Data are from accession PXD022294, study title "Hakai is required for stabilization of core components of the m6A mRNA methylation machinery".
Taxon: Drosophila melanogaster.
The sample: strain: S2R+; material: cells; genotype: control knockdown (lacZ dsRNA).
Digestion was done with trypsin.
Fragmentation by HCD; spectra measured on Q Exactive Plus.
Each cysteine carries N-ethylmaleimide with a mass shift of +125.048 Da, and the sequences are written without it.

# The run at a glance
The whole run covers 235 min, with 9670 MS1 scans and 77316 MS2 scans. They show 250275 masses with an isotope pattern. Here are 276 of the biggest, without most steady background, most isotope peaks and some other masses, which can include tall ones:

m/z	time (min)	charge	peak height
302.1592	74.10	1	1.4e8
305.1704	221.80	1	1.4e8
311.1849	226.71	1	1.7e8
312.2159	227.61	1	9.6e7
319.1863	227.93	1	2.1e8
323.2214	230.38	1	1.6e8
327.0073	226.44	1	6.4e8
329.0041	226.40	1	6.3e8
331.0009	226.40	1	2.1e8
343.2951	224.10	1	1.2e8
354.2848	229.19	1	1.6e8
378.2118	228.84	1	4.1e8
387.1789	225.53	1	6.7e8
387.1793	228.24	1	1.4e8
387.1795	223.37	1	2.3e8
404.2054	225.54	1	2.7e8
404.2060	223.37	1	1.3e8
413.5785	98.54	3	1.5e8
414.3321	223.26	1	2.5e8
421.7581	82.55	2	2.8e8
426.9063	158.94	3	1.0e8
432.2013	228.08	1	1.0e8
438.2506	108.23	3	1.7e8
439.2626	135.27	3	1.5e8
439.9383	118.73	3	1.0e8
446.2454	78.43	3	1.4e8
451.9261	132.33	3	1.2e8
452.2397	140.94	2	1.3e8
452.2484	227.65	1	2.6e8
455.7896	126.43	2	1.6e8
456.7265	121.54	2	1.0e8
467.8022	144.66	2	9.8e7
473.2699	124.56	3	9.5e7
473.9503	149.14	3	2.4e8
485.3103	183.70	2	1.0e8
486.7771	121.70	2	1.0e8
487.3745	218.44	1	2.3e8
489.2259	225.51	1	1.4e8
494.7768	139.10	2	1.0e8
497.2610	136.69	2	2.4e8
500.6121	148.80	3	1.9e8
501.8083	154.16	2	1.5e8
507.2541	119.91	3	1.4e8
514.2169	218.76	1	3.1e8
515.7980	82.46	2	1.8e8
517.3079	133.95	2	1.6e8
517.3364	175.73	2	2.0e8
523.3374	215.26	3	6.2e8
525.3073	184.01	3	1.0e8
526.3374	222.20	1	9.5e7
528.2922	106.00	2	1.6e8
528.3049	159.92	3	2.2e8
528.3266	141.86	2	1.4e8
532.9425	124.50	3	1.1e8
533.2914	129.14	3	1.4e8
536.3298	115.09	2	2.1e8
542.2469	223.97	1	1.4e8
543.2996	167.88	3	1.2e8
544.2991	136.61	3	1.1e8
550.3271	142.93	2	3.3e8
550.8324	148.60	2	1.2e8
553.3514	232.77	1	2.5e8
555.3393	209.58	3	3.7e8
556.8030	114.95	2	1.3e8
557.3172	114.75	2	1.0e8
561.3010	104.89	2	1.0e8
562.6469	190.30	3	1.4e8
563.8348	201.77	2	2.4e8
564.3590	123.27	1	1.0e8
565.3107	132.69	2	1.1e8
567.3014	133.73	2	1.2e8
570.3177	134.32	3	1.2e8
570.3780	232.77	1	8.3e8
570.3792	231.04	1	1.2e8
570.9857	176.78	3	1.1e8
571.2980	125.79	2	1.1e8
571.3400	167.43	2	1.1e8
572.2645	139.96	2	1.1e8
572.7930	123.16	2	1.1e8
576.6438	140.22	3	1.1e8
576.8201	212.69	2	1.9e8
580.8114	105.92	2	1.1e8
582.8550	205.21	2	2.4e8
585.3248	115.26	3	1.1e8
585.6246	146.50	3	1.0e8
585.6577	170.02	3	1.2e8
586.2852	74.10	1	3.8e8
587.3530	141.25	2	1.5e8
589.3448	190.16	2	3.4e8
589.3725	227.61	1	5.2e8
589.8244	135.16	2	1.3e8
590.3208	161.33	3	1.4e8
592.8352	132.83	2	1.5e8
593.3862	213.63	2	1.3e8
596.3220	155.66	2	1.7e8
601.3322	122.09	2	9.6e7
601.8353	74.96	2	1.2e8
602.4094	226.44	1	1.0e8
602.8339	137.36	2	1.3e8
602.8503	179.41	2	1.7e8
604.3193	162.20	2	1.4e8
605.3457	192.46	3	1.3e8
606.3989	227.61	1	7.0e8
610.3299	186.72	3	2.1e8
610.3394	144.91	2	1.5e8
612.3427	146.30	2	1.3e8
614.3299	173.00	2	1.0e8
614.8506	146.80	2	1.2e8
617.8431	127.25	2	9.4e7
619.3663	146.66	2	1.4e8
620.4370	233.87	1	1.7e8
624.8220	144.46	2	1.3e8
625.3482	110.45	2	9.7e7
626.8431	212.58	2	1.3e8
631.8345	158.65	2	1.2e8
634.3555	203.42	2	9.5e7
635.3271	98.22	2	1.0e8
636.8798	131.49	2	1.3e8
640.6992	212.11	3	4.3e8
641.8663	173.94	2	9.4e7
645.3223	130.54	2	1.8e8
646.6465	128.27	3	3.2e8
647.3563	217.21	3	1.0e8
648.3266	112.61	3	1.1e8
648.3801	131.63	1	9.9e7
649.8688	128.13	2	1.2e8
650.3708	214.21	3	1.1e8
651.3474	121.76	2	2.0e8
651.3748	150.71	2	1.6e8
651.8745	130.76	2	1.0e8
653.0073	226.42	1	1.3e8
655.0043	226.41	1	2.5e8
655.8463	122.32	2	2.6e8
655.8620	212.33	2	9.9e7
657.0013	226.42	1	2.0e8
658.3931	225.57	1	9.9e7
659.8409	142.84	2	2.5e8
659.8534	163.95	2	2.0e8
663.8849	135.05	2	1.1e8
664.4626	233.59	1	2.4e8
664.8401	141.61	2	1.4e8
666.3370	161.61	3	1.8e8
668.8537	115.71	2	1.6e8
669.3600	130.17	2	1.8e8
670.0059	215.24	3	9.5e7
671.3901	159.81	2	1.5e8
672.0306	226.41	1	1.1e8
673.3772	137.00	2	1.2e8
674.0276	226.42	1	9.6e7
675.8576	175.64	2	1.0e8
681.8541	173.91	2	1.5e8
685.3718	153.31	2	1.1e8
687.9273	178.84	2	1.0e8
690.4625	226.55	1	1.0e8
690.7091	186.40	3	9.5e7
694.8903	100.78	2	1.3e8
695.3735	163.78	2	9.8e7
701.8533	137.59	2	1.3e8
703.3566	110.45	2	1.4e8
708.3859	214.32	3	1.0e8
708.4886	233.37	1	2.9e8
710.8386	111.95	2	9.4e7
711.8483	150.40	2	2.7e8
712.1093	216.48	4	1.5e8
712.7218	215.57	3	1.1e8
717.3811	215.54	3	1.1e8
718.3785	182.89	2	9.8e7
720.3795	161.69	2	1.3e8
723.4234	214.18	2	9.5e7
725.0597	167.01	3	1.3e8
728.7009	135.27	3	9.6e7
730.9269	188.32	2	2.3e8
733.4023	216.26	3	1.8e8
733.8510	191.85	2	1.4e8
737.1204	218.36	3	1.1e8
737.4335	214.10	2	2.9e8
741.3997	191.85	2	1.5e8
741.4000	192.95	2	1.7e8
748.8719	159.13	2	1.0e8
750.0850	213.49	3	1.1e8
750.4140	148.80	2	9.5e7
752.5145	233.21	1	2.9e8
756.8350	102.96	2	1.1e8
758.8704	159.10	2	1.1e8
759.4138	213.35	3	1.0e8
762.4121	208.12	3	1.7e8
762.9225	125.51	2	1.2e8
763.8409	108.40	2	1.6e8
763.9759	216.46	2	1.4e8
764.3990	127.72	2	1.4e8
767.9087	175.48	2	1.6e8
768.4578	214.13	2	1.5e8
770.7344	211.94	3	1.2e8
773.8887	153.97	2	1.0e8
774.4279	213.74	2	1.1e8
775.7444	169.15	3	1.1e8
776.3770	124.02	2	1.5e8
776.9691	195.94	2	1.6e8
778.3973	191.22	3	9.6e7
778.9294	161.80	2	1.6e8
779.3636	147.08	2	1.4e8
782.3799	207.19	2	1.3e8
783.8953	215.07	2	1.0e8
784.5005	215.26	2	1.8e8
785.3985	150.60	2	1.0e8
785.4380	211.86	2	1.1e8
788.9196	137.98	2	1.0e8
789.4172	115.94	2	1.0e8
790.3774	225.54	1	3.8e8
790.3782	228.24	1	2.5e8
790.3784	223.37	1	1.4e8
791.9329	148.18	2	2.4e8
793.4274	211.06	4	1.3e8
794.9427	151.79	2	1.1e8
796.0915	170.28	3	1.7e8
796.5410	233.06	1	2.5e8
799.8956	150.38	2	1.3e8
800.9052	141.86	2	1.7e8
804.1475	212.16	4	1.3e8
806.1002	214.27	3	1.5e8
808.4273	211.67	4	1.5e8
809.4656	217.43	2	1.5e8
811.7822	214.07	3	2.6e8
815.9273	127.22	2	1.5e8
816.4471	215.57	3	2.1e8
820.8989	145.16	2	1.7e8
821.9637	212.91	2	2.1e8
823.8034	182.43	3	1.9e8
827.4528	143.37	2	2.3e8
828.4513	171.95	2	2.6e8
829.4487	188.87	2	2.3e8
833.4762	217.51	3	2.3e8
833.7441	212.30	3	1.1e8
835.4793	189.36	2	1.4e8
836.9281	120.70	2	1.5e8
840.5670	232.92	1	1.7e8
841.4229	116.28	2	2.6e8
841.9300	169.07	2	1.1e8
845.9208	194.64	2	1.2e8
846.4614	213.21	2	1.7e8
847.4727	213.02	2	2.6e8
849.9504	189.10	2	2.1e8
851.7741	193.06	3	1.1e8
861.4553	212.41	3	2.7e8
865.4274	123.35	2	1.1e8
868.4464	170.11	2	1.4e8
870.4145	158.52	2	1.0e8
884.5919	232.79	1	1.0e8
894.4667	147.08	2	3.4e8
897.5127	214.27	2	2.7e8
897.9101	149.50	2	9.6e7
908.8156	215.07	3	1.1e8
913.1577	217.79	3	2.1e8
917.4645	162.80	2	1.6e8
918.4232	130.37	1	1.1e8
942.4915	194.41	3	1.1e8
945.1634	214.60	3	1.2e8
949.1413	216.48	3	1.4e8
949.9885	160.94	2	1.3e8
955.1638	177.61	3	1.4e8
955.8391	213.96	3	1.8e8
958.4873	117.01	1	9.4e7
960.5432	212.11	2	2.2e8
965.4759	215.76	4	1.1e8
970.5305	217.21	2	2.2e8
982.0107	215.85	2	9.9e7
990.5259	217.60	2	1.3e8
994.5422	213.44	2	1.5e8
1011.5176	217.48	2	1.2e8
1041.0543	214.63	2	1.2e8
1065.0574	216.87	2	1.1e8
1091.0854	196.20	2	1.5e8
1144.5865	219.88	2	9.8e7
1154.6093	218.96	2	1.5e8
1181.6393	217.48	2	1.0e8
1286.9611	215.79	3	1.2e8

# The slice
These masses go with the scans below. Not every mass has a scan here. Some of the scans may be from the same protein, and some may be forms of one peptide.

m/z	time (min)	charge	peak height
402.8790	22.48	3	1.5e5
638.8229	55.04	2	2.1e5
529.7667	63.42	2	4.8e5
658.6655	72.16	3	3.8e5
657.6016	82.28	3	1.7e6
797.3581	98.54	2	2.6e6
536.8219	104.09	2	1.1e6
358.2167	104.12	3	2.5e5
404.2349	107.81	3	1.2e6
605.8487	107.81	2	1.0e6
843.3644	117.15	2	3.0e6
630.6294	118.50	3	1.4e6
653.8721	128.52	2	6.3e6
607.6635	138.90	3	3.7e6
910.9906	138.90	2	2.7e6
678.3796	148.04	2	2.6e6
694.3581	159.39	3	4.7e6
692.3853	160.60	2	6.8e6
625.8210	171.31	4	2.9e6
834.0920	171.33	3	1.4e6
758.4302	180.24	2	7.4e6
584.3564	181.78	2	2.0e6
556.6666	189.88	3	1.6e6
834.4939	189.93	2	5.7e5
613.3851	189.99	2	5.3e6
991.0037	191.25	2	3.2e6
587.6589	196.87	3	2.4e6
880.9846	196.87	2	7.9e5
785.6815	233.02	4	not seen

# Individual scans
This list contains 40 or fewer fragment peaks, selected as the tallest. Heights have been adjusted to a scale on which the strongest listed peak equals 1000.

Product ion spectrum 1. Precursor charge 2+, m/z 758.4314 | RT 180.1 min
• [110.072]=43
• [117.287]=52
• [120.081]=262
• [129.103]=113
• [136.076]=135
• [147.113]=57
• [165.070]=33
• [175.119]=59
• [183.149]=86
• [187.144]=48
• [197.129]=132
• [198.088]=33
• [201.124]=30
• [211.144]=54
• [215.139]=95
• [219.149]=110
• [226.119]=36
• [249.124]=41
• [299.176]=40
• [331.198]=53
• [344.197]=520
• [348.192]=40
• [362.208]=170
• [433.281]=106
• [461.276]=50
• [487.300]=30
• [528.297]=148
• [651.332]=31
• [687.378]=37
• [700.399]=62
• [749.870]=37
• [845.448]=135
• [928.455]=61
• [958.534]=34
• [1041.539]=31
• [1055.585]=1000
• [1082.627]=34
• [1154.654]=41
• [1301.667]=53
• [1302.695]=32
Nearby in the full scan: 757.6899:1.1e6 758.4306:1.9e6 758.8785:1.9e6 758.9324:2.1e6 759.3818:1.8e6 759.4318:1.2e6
Peptide call: ITFVPISAAELAQR
Reliability: very strong
Source protein: Uncharacterized protein, isoform B (Dmel\CG42788, Q9VFD3)
Labelled peaks: 1055.585 y10 | 344.197 b3-H2O | 120.081 Imm-F | 362.208 b3 | 528.297 y10++ | 845.448 y8 | 197.129 b2-H2O | 433.281 a4 | 215.139 b2 | 183.149 internal PI-CO | 175.119 y1 | 211.144 internal PI | 461.276 b4 | 187.144 a2 | 249.124 internal TF | 1154.654 y11 | 348.192 internal TFV | 687.378 y6 | 958.534 y9 | 487.300 y4 | 201.124 internal IS

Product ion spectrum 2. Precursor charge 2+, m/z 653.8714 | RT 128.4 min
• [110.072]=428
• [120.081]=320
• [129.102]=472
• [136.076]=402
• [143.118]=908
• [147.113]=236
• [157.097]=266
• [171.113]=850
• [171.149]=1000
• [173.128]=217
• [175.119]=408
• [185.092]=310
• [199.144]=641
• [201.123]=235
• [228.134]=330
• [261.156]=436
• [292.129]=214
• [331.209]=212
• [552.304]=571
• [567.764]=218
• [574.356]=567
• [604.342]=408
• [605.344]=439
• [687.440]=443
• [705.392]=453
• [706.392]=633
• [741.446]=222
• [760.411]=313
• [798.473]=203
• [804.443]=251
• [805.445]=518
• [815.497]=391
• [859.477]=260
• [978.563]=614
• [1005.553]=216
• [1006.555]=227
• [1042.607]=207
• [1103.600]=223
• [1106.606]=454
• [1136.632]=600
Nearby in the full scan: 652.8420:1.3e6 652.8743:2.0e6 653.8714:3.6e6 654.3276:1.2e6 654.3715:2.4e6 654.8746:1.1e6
Peptide call: VAGTYQISLLNK
Reliability: very strong
Source protein: Protein jagunal (jagn, Q7K1V5)
Labelled peaks: 143.118 a2 | 171.113 b2 | 978.563 y8 | 1136.632 y10 | 574.356 y5 | 129.102 y1-H2O | 687.440 y6 | 261.156 y2 | 604.342 y11++ | 136.076 Imm-Y | 815.497 y7 | 228.134 b3 | 147.113 y1 | 798.473 y7-NH3

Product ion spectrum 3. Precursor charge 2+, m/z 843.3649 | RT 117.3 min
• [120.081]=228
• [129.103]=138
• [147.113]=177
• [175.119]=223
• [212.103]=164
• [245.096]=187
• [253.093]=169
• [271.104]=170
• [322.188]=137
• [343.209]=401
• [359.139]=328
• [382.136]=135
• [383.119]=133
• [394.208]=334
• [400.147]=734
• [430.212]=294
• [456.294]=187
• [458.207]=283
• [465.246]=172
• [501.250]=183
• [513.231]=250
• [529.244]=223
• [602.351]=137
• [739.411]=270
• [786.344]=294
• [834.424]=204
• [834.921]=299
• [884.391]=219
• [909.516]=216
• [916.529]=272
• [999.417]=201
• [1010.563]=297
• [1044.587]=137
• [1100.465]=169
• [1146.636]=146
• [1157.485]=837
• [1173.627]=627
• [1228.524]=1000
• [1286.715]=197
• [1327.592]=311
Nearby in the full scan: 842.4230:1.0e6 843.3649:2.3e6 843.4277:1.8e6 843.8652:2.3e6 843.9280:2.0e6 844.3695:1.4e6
Peptide call: GGPM[Oxidation]VAGTDGNDFEFR
Reliability: very strong
Source protein: Protein jagunal (jagn, Q7K1V5)
Labelled peaks: 1228.524 y11 | 1157.485 y10 | 394.208 b5-CH4SO | 359.139 b4 | 1327.592 y12 | 786.344 y14++ | 430.212 a5 | 458.207 b5 | 120.081 Imm-F | 175.119 y1 | 529.244 b6 | 884.391 y7 | 999.417 y8 | 245.096 internal PM[Oxidation] | 501.250 a6 | 465.246 b6-CH4SO | 1100.465 y9 | 212.103 b3 | 322.188 y2

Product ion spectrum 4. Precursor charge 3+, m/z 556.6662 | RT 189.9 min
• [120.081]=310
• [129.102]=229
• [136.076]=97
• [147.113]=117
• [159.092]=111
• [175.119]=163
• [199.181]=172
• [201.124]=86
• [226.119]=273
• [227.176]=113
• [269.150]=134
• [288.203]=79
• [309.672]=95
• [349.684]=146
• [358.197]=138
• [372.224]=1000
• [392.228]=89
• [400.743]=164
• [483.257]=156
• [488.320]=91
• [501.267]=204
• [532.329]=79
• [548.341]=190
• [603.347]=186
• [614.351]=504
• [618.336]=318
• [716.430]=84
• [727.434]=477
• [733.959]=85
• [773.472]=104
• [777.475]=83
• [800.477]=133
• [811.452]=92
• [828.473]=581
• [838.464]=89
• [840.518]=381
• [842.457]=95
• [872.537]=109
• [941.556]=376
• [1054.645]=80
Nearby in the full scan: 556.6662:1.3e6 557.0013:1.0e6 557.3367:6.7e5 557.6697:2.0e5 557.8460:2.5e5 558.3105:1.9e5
Peptide call: NSIRFPILILEPQK
Reliability: very strong
Source protein: FI02066p (Pk92B-RC, B9EQQ2)
Labelled peaks: 372.224 y3 | 828.473 b7 | 614.351 y5 | 727.434 y6 | 840.518 y7 | 941.556 b8 | 618.336 b5 | 120.081 Imm-F | 226.119 internal PQ | 129.102 y1-H2O | 501.267 y4 | 199.181 internal IL-CO | 483.257 y4-H2O | 349.684 b6-NH3++ | 358.197 b6++ | 800.477 a7 | 147.113 y1 | 227.176 internal IL | 309.672 b5++ | 811.452 b7-NH3 | 201.124 internal SI | 733.959 y12++ | 777.475 y13++ | 1054.645 b9

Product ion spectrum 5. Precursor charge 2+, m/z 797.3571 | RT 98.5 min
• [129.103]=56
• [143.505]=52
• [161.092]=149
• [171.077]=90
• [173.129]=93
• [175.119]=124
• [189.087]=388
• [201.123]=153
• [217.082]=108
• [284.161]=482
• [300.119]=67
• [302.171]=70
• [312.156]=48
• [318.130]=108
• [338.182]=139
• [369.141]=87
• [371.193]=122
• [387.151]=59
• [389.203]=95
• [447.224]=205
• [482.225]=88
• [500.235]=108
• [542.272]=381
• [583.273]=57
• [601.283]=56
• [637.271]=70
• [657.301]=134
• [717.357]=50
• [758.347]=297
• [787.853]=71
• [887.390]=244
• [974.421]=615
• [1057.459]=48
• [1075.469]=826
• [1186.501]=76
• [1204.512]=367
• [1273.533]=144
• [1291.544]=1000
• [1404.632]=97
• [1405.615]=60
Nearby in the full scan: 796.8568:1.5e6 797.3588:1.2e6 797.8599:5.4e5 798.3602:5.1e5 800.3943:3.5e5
Peptide call: TSISETSETDGFYR with an M+1 precursor
Reliability: very strong
Source protein: FI02066p (Pk92B-RC, B9EQQ2)
Labelled peaks: 1291.544 y11 | 1075.469 y9 | 974.421 y8 | 284.161 b3-H2O | 189.087 b2 | 542.272 y4 | 1204.512 y10 | 758.347 y6 | 887.390 y7 | 201.123 internal SI | 161.092 a2 | 1273.533 y11-H2O | 338.182 y2 | 657.301 y5 | 175.119 y1 | 371.193 b4-H2O | 318.130 internal SET | 217.082 internal SE | 500.235 b5-H2O | 1404.632 y12 | 389.203 b4 | 173.129 internal SI-CO | 171.077 b2-H2O | 1186.501 y10-H2O | 787.853 prec-H2O++ | 302.171 b3 | 637.271 y11-H2O++ | 300.119 internal SET-H2O | 601.283 b6-H2O | 1057.459 y9-H2O

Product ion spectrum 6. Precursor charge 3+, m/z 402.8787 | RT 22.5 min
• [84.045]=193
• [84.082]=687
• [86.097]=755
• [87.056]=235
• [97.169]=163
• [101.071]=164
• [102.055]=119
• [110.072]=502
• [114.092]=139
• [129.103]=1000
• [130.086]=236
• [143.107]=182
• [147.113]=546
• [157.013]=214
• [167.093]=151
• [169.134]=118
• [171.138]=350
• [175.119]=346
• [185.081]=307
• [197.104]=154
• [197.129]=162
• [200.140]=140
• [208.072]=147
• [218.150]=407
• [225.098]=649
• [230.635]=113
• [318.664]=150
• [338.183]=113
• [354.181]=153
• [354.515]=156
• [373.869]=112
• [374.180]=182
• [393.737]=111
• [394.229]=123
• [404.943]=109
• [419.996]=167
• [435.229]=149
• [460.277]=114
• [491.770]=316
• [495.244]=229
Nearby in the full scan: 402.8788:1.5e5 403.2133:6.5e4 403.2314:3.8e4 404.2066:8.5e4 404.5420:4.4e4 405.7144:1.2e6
Peptide call: SHLGSHQLEAK
Reliability: very strong
Source protein: Uncharacterized protein, isoform B (Dmel\CG42788, Q9VFD3)
Labelled peaks: 129.103 y1-H2O | 86.097 Imm-L/I | 84.082 Imm-K-NH3 | 225.098 b2 | 147.113 y1 | 110.072 Imm-H | 218.150 y2 | 491.770 y9++ | 130.086 y1-NH3 | 495.244 b9++ | 84.045 Imm-E-H2O | 374.180 b7++ | 101.071 Imm-Q | 197.104 a2 | 435.229 y8++ | 200.140 y2-H2O | 102.055 Imm-E | 460.277 y4 | 338.183 b3 | 373.869 y10+++

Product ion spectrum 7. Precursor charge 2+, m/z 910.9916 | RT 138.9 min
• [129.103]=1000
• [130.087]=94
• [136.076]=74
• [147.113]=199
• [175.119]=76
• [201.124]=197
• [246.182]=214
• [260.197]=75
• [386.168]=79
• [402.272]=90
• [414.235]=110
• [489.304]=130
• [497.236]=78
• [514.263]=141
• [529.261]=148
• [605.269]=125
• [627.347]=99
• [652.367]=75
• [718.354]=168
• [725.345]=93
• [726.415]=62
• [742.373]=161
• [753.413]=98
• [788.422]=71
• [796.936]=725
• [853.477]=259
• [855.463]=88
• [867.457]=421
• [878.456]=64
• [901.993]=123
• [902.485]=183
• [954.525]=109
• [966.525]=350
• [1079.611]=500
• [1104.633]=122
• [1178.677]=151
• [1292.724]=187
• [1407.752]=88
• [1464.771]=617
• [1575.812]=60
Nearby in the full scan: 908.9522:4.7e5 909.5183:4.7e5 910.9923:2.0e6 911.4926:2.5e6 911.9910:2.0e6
Peptide call: DIKGDNVLVNTYSGVVK
Reliability: very strong
Source protein: FI02066p (Pk92B-RC, B9EQQ2)
Labelled peaks: 129.103 y1-H2O | 796.936 y15++ | 1464.771 y14 | 1079.611 y10 | 867.457 y8 | 966.525 y9 | 853.477 y16++ | 246.182 y2 | 147.113 y1 | 201.124 a2 | 1292.724 y12 | 902.485 prec-NH3++ | 742.373 b7 | 1178.677 y11 | 529.261 b5 | 489.304 y5 | 901.993 prec-H2O++ | 414.235 b4 | 954.525 b9 | 753.413 y7 | 130.087 y1-NH3 | 725.345 b7-NH3 | 402.272 y4 | 855.463 b8 | 1407.752 y13 | 386.168 internal GDNV | 652.367 y6 | 136.076 Imm-Y | 788.422 y15-NH3++ | 1575.812 b15

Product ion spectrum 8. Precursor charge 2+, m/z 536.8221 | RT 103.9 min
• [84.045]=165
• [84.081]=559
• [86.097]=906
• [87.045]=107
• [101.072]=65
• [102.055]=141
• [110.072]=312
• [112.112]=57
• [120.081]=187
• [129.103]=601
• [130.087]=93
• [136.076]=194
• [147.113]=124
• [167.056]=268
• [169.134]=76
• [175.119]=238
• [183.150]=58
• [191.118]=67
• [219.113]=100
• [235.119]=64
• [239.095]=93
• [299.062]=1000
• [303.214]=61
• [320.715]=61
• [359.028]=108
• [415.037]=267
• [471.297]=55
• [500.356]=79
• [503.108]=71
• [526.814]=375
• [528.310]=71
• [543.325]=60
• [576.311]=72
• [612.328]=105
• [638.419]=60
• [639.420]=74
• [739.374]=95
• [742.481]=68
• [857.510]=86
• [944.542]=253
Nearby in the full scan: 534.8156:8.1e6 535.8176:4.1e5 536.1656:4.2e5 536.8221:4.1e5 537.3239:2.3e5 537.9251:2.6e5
Peptide call: KSDLEVLIR
Reliability: very strong
Source protein: FI02066p (Pk92B-RC, B9EQQ2)
Labelled peaks: 86.097 Imm-L/I | 84.081 Imm-K-NH3 | 944.542 y8 | 175.119 y1 | 84.045 Imm-E-H2O | 102.055 Imm-E | 857.510 y7 | 500.356 y4 | 528.310 prec-NH3++ | 742.481 y6

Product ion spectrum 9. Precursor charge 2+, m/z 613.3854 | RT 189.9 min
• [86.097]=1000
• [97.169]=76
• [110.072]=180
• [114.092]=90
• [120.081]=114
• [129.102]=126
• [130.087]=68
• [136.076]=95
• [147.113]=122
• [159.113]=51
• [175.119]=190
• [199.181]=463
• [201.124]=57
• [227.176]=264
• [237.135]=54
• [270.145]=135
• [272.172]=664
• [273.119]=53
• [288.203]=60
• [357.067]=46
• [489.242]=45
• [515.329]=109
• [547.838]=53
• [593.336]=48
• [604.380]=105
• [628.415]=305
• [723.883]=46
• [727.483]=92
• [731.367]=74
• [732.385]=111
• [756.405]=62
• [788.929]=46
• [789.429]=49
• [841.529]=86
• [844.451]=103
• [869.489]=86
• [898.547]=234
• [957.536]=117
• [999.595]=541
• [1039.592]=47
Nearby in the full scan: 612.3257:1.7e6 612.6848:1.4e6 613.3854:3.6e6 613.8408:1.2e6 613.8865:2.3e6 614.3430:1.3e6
Peptide call: LLTGNVLNILR
Reliability: very strong
Source protein: Uncharacterized protein, isoform B (Dmel\CG42788, Q9VFD3)
Labelled peaks: 86.097 Imm-L/I | 999.595 y9 | 199.181 a2 | 628.415 y5 | 227.176 b2 | 898.547 y8 | 175.119 y1 | 515.329 y4 | 604.380 prec-H2O++ | 727.483 y6 | 841.529 y7 | 288.203 y2 | 273.119 internal TGN | 547.838 y10-H2O++
Looks chimeric with: RPPLEYLVAHASELIK (3+), giving 147.113 y1 | 593.336 b5 | 756.405 b6 | 869.489 b7 | 1039.592 b9

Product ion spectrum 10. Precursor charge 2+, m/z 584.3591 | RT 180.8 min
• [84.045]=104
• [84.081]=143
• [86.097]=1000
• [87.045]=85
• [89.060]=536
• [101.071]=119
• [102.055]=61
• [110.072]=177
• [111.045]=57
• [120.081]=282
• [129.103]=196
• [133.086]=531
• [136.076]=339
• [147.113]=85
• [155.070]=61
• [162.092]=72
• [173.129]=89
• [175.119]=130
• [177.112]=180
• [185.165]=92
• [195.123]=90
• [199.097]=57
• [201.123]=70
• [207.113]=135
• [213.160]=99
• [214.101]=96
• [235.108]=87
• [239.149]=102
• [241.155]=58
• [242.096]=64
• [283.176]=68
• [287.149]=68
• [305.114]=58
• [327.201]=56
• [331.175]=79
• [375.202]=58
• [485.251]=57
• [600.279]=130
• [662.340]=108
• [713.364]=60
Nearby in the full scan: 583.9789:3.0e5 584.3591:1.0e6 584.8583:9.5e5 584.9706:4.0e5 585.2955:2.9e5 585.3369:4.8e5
Peptide call: no confident match

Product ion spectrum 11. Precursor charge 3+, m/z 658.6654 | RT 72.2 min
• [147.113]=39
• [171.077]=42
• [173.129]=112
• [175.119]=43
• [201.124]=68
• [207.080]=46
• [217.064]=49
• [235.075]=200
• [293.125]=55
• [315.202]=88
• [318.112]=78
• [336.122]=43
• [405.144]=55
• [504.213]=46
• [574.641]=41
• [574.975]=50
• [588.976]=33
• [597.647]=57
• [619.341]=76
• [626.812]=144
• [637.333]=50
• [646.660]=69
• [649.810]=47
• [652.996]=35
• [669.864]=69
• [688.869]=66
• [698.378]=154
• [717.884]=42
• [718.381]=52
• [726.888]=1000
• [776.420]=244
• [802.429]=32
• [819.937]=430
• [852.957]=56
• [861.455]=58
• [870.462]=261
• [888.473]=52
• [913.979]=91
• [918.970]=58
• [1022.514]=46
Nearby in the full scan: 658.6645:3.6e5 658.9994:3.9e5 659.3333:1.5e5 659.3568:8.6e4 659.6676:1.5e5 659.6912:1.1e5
Peptide call: M[Oxidation]STSVGGTSGVRPNIAGNPR
Reliability: strong
Source protein: FI02066p (Pk92B-RC, B9EQQ2)
Labelled peaks: 726.888 y15++ | 819.937 y17++ | 870.462 y18++ | 776.420 y16++ | 235.075 b2 | 698.378 y14++ | 913.979 y19++ | 318.112 b3-H2O | 619.341 y12++ | 669.864 y13++ | 861.455 y18-H2O++ | 405.144 b4-H2O | 718.381 y15-NH3++ | 637.333 prec-CH4SO+++ | 217.064 b2-H2O | 504.213 b5-H2O | 207.080 a2 | 175.119 y1 | 336.122 b3 | 171.077 b2-CH4SO | 717.884 y15-H2O++ | 652.996 prec-NH3+++

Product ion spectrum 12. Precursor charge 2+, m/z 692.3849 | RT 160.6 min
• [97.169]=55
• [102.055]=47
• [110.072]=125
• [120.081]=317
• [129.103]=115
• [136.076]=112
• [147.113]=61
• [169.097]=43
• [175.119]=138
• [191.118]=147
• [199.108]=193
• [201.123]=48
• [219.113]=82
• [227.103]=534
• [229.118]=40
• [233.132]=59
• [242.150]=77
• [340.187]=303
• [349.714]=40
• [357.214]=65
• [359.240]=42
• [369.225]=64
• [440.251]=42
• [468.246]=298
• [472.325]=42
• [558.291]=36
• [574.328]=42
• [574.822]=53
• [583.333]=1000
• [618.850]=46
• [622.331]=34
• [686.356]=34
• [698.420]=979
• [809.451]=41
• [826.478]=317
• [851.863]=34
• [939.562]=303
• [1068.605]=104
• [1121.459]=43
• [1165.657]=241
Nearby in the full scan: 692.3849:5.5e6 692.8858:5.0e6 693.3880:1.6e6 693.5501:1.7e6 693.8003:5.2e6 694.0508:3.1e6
Peptide call: FAPELQPELALR
Reliability: very strong
Source protein: Uncharacterized protein, isoform B (Dmel\CG42788, Q9VFD3)
Labelled peaks: 583.333 y10++ | 698.420 y6 | 227.103 internal PE | 826.478 y7 | 120.081 Imm-F | 340.187 internal PEL | 939.562 y8 | 468.246 internal PELQ | 1165.657 y10 | 199.108 internal PE-CO | 191.118 a2 | 175.119 y1 | 1068.605 y9 | 219.113 b2 | 242.150 internal LQ | 574.822 y10-NH3++ | 102.055 Imm-E | 618.850 y11++ | 169.097 internal AP | 574.328 y10-H2O++ | 472.325 y4 | 359.240 y3 | 809.451 y7-NH3 | 349.714 y6++ | 558.291 b5 | 686.356 b6

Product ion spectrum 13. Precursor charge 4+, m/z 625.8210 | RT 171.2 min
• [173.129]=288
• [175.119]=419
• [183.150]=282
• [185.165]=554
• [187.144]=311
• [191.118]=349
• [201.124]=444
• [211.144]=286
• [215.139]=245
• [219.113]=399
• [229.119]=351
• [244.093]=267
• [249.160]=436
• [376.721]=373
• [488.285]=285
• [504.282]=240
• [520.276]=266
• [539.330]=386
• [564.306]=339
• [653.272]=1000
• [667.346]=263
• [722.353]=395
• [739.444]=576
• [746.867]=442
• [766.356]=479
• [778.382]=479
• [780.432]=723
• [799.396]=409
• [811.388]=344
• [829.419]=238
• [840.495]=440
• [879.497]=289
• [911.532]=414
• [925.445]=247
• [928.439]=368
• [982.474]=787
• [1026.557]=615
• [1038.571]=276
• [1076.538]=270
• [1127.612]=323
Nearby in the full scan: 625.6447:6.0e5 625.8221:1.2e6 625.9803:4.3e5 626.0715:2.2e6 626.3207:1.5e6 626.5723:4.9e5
Peptide call: IYKDIFVESDYTDATSLAHAIK
Reliability: strong
Source protein: FI02066p (Pk92B-RC, B9EQQ2)
Labelled peaks: 780.432 b6 | 1026.557 y10 | 739.444 y7 | 201.124 internal SL | 746.867 y14++ | 840.495 y8 | 249.160 a2 | 911.532 y9 | 539.330 y5 | 229.119 internal DI | 811.388 y15++ | 564.306 y11++ | 1127.612 y11 | 879.497 b7 | 173.129 internal SL-CO | 520.276 b4 | 925.445 y17-H2O++ | 504.282 internal KDIF

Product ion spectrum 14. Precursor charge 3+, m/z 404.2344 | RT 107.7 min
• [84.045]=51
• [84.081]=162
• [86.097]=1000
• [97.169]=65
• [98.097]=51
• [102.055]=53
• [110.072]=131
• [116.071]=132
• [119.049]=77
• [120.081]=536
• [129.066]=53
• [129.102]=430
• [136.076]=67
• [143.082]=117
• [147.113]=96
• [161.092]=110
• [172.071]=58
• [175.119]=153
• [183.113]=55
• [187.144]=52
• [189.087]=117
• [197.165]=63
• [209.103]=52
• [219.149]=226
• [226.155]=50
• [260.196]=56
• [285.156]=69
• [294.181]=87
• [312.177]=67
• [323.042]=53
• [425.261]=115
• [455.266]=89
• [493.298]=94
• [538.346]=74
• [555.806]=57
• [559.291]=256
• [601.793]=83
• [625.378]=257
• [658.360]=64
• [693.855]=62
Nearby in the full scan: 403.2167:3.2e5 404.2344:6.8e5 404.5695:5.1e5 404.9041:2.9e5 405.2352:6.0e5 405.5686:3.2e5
Peptide call: STIGNISLIHR
Reliability: very strong
Source protein: FI02066p (Pk92B-RC, B9EQQ2)
Labelled peaks: 86.097 Imm-L/I | 625.378 y5 | 175.119 y1 | 110.072 Imm-H | 189.087 b2 | 425.261 y3 | 161.092 a2 | 455.266 y8++ | 538.346 y4 | 285.156 internal IGN | 312.177 y2

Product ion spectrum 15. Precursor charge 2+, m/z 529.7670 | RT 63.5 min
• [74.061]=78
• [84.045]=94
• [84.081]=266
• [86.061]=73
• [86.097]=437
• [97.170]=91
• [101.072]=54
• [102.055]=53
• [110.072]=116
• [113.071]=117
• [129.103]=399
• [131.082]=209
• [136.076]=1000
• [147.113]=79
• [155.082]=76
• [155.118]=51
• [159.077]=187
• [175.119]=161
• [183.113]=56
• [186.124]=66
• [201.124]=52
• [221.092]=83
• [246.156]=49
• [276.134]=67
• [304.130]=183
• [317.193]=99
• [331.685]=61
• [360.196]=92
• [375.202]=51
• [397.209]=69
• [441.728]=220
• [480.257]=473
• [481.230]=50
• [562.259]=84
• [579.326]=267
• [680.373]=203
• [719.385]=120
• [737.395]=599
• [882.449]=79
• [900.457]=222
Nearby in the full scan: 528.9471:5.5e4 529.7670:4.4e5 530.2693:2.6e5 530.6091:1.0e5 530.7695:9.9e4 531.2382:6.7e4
Peptide call: GTYGTVYAAR
Reliability: very strong
Source protein: FI02066p (Pk92B-RC, B9EQQ2)
Labelled peaks: 136.076 Imm-Y | 737.395 y7 | 480.257 y4 | 579.326 y5 | 900.457 y8 | 441.728 y8-H2O++ | 131.082 a2 | 680.373 y6 | 159.077 b2 | 304.130 b3-H2O | 175.119 y1 | 719.385 y7-H2O | 317.193 y3 | 360.196 y7-H2O++ | 221.092 internal YG | 882.449 y8-H2O | 74.061 Imm-T | 331.685 y6-H2O++ | 183.113 internal TV-H2O | 201.124 internal TV | 246.156 y2

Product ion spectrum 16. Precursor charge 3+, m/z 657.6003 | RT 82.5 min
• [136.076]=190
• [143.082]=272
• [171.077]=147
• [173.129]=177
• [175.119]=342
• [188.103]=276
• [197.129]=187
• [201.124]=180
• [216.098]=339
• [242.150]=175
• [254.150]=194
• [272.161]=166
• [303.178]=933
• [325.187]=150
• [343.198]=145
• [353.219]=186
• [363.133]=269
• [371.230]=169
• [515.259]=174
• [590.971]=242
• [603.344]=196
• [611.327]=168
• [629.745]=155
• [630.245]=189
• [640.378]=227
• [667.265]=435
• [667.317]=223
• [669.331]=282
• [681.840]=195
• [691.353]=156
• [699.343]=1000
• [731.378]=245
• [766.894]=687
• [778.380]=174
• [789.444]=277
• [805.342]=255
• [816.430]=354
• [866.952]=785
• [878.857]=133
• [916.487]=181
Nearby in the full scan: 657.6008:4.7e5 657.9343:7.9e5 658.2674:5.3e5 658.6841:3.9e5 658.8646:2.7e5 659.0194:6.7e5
Peptide call: no confident match

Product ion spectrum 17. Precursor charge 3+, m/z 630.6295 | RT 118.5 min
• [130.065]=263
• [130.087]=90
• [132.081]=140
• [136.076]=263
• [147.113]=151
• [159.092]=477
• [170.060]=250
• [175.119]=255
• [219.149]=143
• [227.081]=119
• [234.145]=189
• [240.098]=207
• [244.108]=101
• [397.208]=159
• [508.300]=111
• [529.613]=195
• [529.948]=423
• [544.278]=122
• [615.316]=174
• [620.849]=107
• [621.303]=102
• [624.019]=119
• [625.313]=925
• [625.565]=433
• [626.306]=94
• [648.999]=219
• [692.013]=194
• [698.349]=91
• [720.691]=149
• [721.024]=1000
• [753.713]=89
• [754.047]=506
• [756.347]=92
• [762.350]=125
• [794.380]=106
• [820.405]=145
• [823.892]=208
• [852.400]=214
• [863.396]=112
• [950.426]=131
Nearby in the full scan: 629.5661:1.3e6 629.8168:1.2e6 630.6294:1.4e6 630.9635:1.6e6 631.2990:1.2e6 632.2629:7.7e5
Peptide call: WGPLKDNESTM[Oxidation]AFYSK
Reliability: very strong
Source protein: FI02066p (Pk92B-RC, B9EQQ2)
Labelled peaks: 159.092 Imm-W | 136.076 Imm-Y | 852.400 y15++ | 823.892 y14++ | 234.145 y2 | 615.316 y5 | 397.208 y3 | 147.113 y1 | 820.405 y15-CH4SO++ | 950.426 y8 | 762.350 y6 | 544.278 y4 | 863.396 y7 | 794.380 b7-NH3 | 244.108 b2 | 698.349 y6-CH4SO | 130.087 y1-NH3

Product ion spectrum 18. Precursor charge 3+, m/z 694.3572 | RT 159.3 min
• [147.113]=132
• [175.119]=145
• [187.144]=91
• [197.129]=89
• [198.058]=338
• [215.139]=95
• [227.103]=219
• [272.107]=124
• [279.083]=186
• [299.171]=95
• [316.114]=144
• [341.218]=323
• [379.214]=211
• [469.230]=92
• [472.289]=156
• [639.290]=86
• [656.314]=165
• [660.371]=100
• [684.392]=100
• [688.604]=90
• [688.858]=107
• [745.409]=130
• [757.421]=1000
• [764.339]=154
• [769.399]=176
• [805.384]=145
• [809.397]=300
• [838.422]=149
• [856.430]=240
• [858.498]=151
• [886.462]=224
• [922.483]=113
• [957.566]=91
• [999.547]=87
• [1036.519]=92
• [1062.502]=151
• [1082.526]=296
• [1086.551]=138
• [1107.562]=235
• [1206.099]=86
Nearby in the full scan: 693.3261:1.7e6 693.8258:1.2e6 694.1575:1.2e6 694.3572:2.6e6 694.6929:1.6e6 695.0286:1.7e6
Peptide call: NSHGFLLSPEIEPSTPSLR
Reliability: very strong
Source protein: FI02066p (Pk92B-RC, B9EQQ2)
Labelled peaks: 757.421 y7 | 1082.526 b10 | 856.430 b8 | 886.462 y8 | 227.103 internal PE | 379.214 y7++ | 769.399 b7 | 656.314 b6 | 472.289 y4 | 838.422 b8-H2O | 175.119 y1 | 660.371 y6 | 469.230 internal PEIE | 999.547 y9 | 639.290 b6-NH3

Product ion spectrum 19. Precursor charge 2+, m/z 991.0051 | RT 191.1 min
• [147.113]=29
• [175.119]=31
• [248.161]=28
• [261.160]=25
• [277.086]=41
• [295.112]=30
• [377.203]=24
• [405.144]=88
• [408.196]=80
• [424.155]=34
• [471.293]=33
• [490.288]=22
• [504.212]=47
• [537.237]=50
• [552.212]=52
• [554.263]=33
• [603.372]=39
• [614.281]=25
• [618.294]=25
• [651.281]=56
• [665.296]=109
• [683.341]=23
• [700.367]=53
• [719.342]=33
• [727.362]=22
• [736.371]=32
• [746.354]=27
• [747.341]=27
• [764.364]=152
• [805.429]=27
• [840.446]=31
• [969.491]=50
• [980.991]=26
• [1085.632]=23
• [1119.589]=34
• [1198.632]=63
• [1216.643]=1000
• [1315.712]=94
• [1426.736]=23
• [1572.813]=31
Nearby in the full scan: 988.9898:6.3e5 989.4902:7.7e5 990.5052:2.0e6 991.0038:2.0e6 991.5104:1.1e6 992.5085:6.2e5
Peptide call: IFM[Oxidation]EQVPGGSLSDLLETK with an M+1 precursor
Reliability: very strong
Source protein: FI02066p (Pk92B-RC, B9EQQ2)
Labelled peaks: 1216.643 y12 | 764.364 b6 | 665.296 b5 | 1315.712 y13 | 405.144 internal M[Oxidation]EQ | 408.196 b3 | 1198.632 y12-H2O | 700.367 b6-CH4SO | 552.212 internal FM[Oxidation]EQ | 537.237 b4 | 504.212 internal M[Oxidation]EQV | 277.086 internal M[Oxidation]E | 603.372 y5 | 1119.589 y11 | 424.155 internal FM[Oxidation]E | 736.371 a6 | 1572.813 y15 | 295.112 internal FM[Oxidation] | 147.113 y1 | 248.161 y2 | 805.429 y7 | 747.341 b6-NH3 | 746.354 b6-H2O | 261.160 b2 | 377.203 y3 | 1426.736 y14-NH3 | 490.288 y4

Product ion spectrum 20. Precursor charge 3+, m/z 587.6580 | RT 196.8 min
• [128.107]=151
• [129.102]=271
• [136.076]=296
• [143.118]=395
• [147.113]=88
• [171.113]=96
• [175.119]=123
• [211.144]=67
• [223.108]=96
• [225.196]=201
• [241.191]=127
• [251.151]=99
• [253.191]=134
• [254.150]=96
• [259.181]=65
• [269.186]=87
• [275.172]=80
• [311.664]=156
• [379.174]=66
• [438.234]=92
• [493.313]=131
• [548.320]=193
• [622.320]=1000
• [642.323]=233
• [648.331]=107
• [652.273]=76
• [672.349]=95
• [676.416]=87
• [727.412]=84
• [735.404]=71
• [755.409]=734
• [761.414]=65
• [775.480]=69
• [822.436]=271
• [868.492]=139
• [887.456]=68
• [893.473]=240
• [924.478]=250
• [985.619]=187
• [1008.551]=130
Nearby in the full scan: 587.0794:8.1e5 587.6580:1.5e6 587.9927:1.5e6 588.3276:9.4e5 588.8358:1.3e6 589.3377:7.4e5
Peptide call: LHYLDIIASLPSYGAK
Reliability: very strong
Source protein: Uncharacterized protein, isoform B (Dmel\CG42788, Q9VFD3)
Labelled peaks: 622.320 y6 | 755.409 b6 | 136.076 Imm-Y | 129.102 y1-H2O | 822.436 y8 | 893.473 y9 | 642.323 b5 | 311.664 y6++ | 868.492 b7 | 1008.551 b9-H2O | 251.151 b2 | 438.234 y4 | 147.113 y1 | 727.412 a6 | 275.172 y3 | 735.404 y7 | 211.144 internal LP

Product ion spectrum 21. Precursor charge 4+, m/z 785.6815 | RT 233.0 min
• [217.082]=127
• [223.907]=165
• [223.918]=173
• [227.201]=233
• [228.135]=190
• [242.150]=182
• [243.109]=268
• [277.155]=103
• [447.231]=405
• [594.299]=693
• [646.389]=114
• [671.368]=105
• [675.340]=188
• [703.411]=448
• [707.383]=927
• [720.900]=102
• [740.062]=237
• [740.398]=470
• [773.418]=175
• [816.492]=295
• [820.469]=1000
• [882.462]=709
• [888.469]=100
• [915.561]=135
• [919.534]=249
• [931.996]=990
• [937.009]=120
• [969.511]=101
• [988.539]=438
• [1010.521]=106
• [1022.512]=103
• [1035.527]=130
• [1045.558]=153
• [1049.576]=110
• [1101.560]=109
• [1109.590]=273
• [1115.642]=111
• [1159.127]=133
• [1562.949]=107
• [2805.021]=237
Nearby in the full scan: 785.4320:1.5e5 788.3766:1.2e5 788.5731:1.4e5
Peptide call: none found

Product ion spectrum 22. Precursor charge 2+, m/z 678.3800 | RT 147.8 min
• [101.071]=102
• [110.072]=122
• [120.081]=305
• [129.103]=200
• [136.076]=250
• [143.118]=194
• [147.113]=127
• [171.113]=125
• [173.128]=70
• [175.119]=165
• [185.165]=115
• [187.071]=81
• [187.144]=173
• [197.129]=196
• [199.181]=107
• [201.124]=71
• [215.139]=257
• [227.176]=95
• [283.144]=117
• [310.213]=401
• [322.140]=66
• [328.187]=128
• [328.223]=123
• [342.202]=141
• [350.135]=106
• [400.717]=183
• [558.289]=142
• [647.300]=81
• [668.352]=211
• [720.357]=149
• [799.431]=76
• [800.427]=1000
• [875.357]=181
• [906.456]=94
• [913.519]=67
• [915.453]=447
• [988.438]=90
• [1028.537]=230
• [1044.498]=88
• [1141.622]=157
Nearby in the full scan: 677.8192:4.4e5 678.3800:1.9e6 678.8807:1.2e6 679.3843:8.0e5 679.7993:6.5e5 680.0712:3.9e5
Peptide call: LTLLDPQESLAR
Reliability: strong
Source protein: Uncharacterized protein, isoform B (Dmel\CG42788, Q9VFD3)
Labelled peaks: 800.427 y7 | 915.453 y8 | 310.213 b3-H2O | 215.139 b2 | 1028.537 y9 | 197.129 b2-H2O | 400.717 y7++ | 187.144 a2 | 175.119 y1 | 1141.622 y10 | 558.289 y5-NH3 | 342.202 internal LLD | 328.223 b3 | 199.181 internal LL-CO | 101.071 Imm-Q | 227.176 internal LL | 201.124 internal SL | 173.128 internal SL-CO

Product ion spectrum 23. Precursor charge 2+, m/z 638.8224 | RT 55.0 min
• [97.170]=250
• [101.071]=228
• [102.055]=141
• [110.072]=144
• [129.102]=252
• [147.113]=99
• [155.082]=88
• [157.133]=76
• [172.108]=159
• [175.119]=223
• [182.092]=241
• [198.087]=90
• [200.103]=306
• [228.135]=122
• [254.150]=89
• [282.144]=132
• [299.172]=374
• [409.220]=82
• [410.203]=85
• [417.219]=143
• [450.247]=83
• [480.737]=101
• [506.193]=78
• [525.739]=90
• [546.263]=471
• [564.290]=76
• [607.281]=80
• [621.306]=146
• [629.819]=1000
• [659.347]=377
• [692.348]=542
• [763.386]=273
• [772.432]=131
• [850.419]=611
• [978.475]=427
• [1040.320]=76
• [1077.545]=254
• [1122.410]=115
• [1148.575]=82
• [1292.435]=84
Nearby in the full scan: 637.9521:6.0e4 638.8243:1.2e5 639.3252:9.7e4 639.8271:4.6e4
Peptide call: QAVQSAGANFQR
Reliability: very strong
Source protein: FI02066p (Pk92B-RC, B9EQQ2)
Labelled peaks: 629.819 prec-H2O++ | 850.419 y8 | 692.348 y6 | 978.475 y9 | 299.172 b3 | 200.103 b2 | 763.386 y7 | 1077.545 y10 | 182.092 b2-H2O | 101.071 a1 | 175.119 y1 | 172.108 a2 | 282.144 b3-NH3 | 228.135 internal VQ | 480.737 y9-H2O++ | 410.203 b4-NH3 | 450.247 y3 | 409.220 b4-H2O | 1148.575 y11 | 564.290 y4
Looks chimeric with: EANSHNQDDELIENQR (3+), giving 417.219 y3 | 546.263 y4 | 659.347 y5 | 772.432 y6

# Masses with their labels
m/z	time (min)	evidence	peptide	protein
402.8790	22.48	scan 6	SHLGSHQLEAK	Uncharacterized protein, isoform B (Q9VFD3)
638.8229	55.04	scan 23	QAVQSAGANFQR	Pk92B-RC
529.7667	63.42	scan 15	GTYGTVYAAR	Pk92B-RC
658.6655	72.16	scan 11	M[Oxidation]STSVGGTSGVRPNIAGNPR	Pk92B-RC
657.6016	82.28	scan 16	unlabelled	-
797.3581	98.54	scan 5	TSISETSETDGFYR with an M+1 precursor	Pk92B-RC
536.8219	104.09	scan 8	KSDLEVLIR	Pk92B-RC
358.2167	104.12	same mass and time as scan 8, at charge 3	KSDLEVLIR	Pk92B-RC
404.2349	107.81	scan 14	STIGNISLIHR	Pk92B-RC
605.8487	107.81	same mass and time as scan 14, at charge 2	STIGNISLIHR	Pk92B-RC
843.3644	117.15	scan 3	GGPM[Oxidation]VAGTDGNDFEFR	jagn
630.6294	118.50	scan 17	WGPLKDNESTM[Oxidation]AFYSK	Pk92B-RC
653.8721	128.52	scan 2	VAGTYQISLLNK	jagn
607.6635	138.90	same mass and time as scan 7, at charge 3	DIKGDNVLVNTYSGVVK	Pk92B-RC
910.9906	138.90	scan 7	DIKGDNVLVNTYSGVVK	Pk92B-RC
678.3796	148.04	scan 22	LTLLDPQESLAR	Uncharacterized protein, isoform B (Q9VFD3)
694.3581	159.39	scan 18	NSHGFLLSPEIEPSTPSLR	Pk92B-RC
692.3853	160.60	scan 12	FAPELQPELALR	Uncharacterized protein, isoform B (Q9VFD3)
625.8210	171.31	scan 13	IYKDIFVESDYTDATSLAHAIK	Pk92B-RC
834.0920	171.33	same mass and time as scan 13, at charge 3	IYKDIFVESDYTDATSLAHAIK	Pk92B-RC
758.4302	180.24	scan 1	ITFVPISAAELAQR	Uncharacterized protein, isoform B (Q9VFD3)
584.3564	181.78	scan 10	unlabelled	-
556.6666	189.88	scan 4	NSIRFPILILEPQK	Pk92B-RC
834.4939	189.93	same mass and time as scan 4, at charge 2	NSIRFPILILEPQK	Pk92B-RC
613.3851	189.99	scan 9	LLTGNVLNILR	Uncharacterized protein, isoform B (Q9VFD3)
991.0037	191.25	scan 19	IFM[Oxidation]EQVPGGSLSDLLETK with an M+1 precursor	Pk92B-RC
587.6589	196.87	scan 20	LHYLDIIASLPSYGAK	Uncharacterized protein, isoform B (Q9VFD3)
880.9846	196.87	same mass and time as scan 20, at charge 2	LHYLDIIASLPSYGAK	Uncharacterized protein, isoform B (Q9VFD3)
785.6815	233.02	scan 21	unlabelled	-

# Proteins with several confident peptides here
- Scans 1, 6, 9, 12, 20 and 22: 6 peptides of Uncharacterized protein, isoform B (Dmel\CG42788, Q9VFD3). These scans cover residues 451-462, 478-491, 512-523, 600-615, 705-715 and 820-830 of its 1560 residues.
- Scans 2 and 3: 2 peptides of Protein jagunal (jagn, Q7K1V5). These scans cover residues 5-20 and 23-34 of its 197 residues.
- Scans 4, 5, 7, 8, 11, 13, 14, 15, 17, 18, 19 and 23: 12 peptides of FI02066p (Pk92B-RC, B9EQQ2). These scans cover residues 31-42, 299-320, 416-426, 461-474, 598-607, 661-694, 712-728, 921-953, 994-1002 and 1211-1230 of its 1367 residues.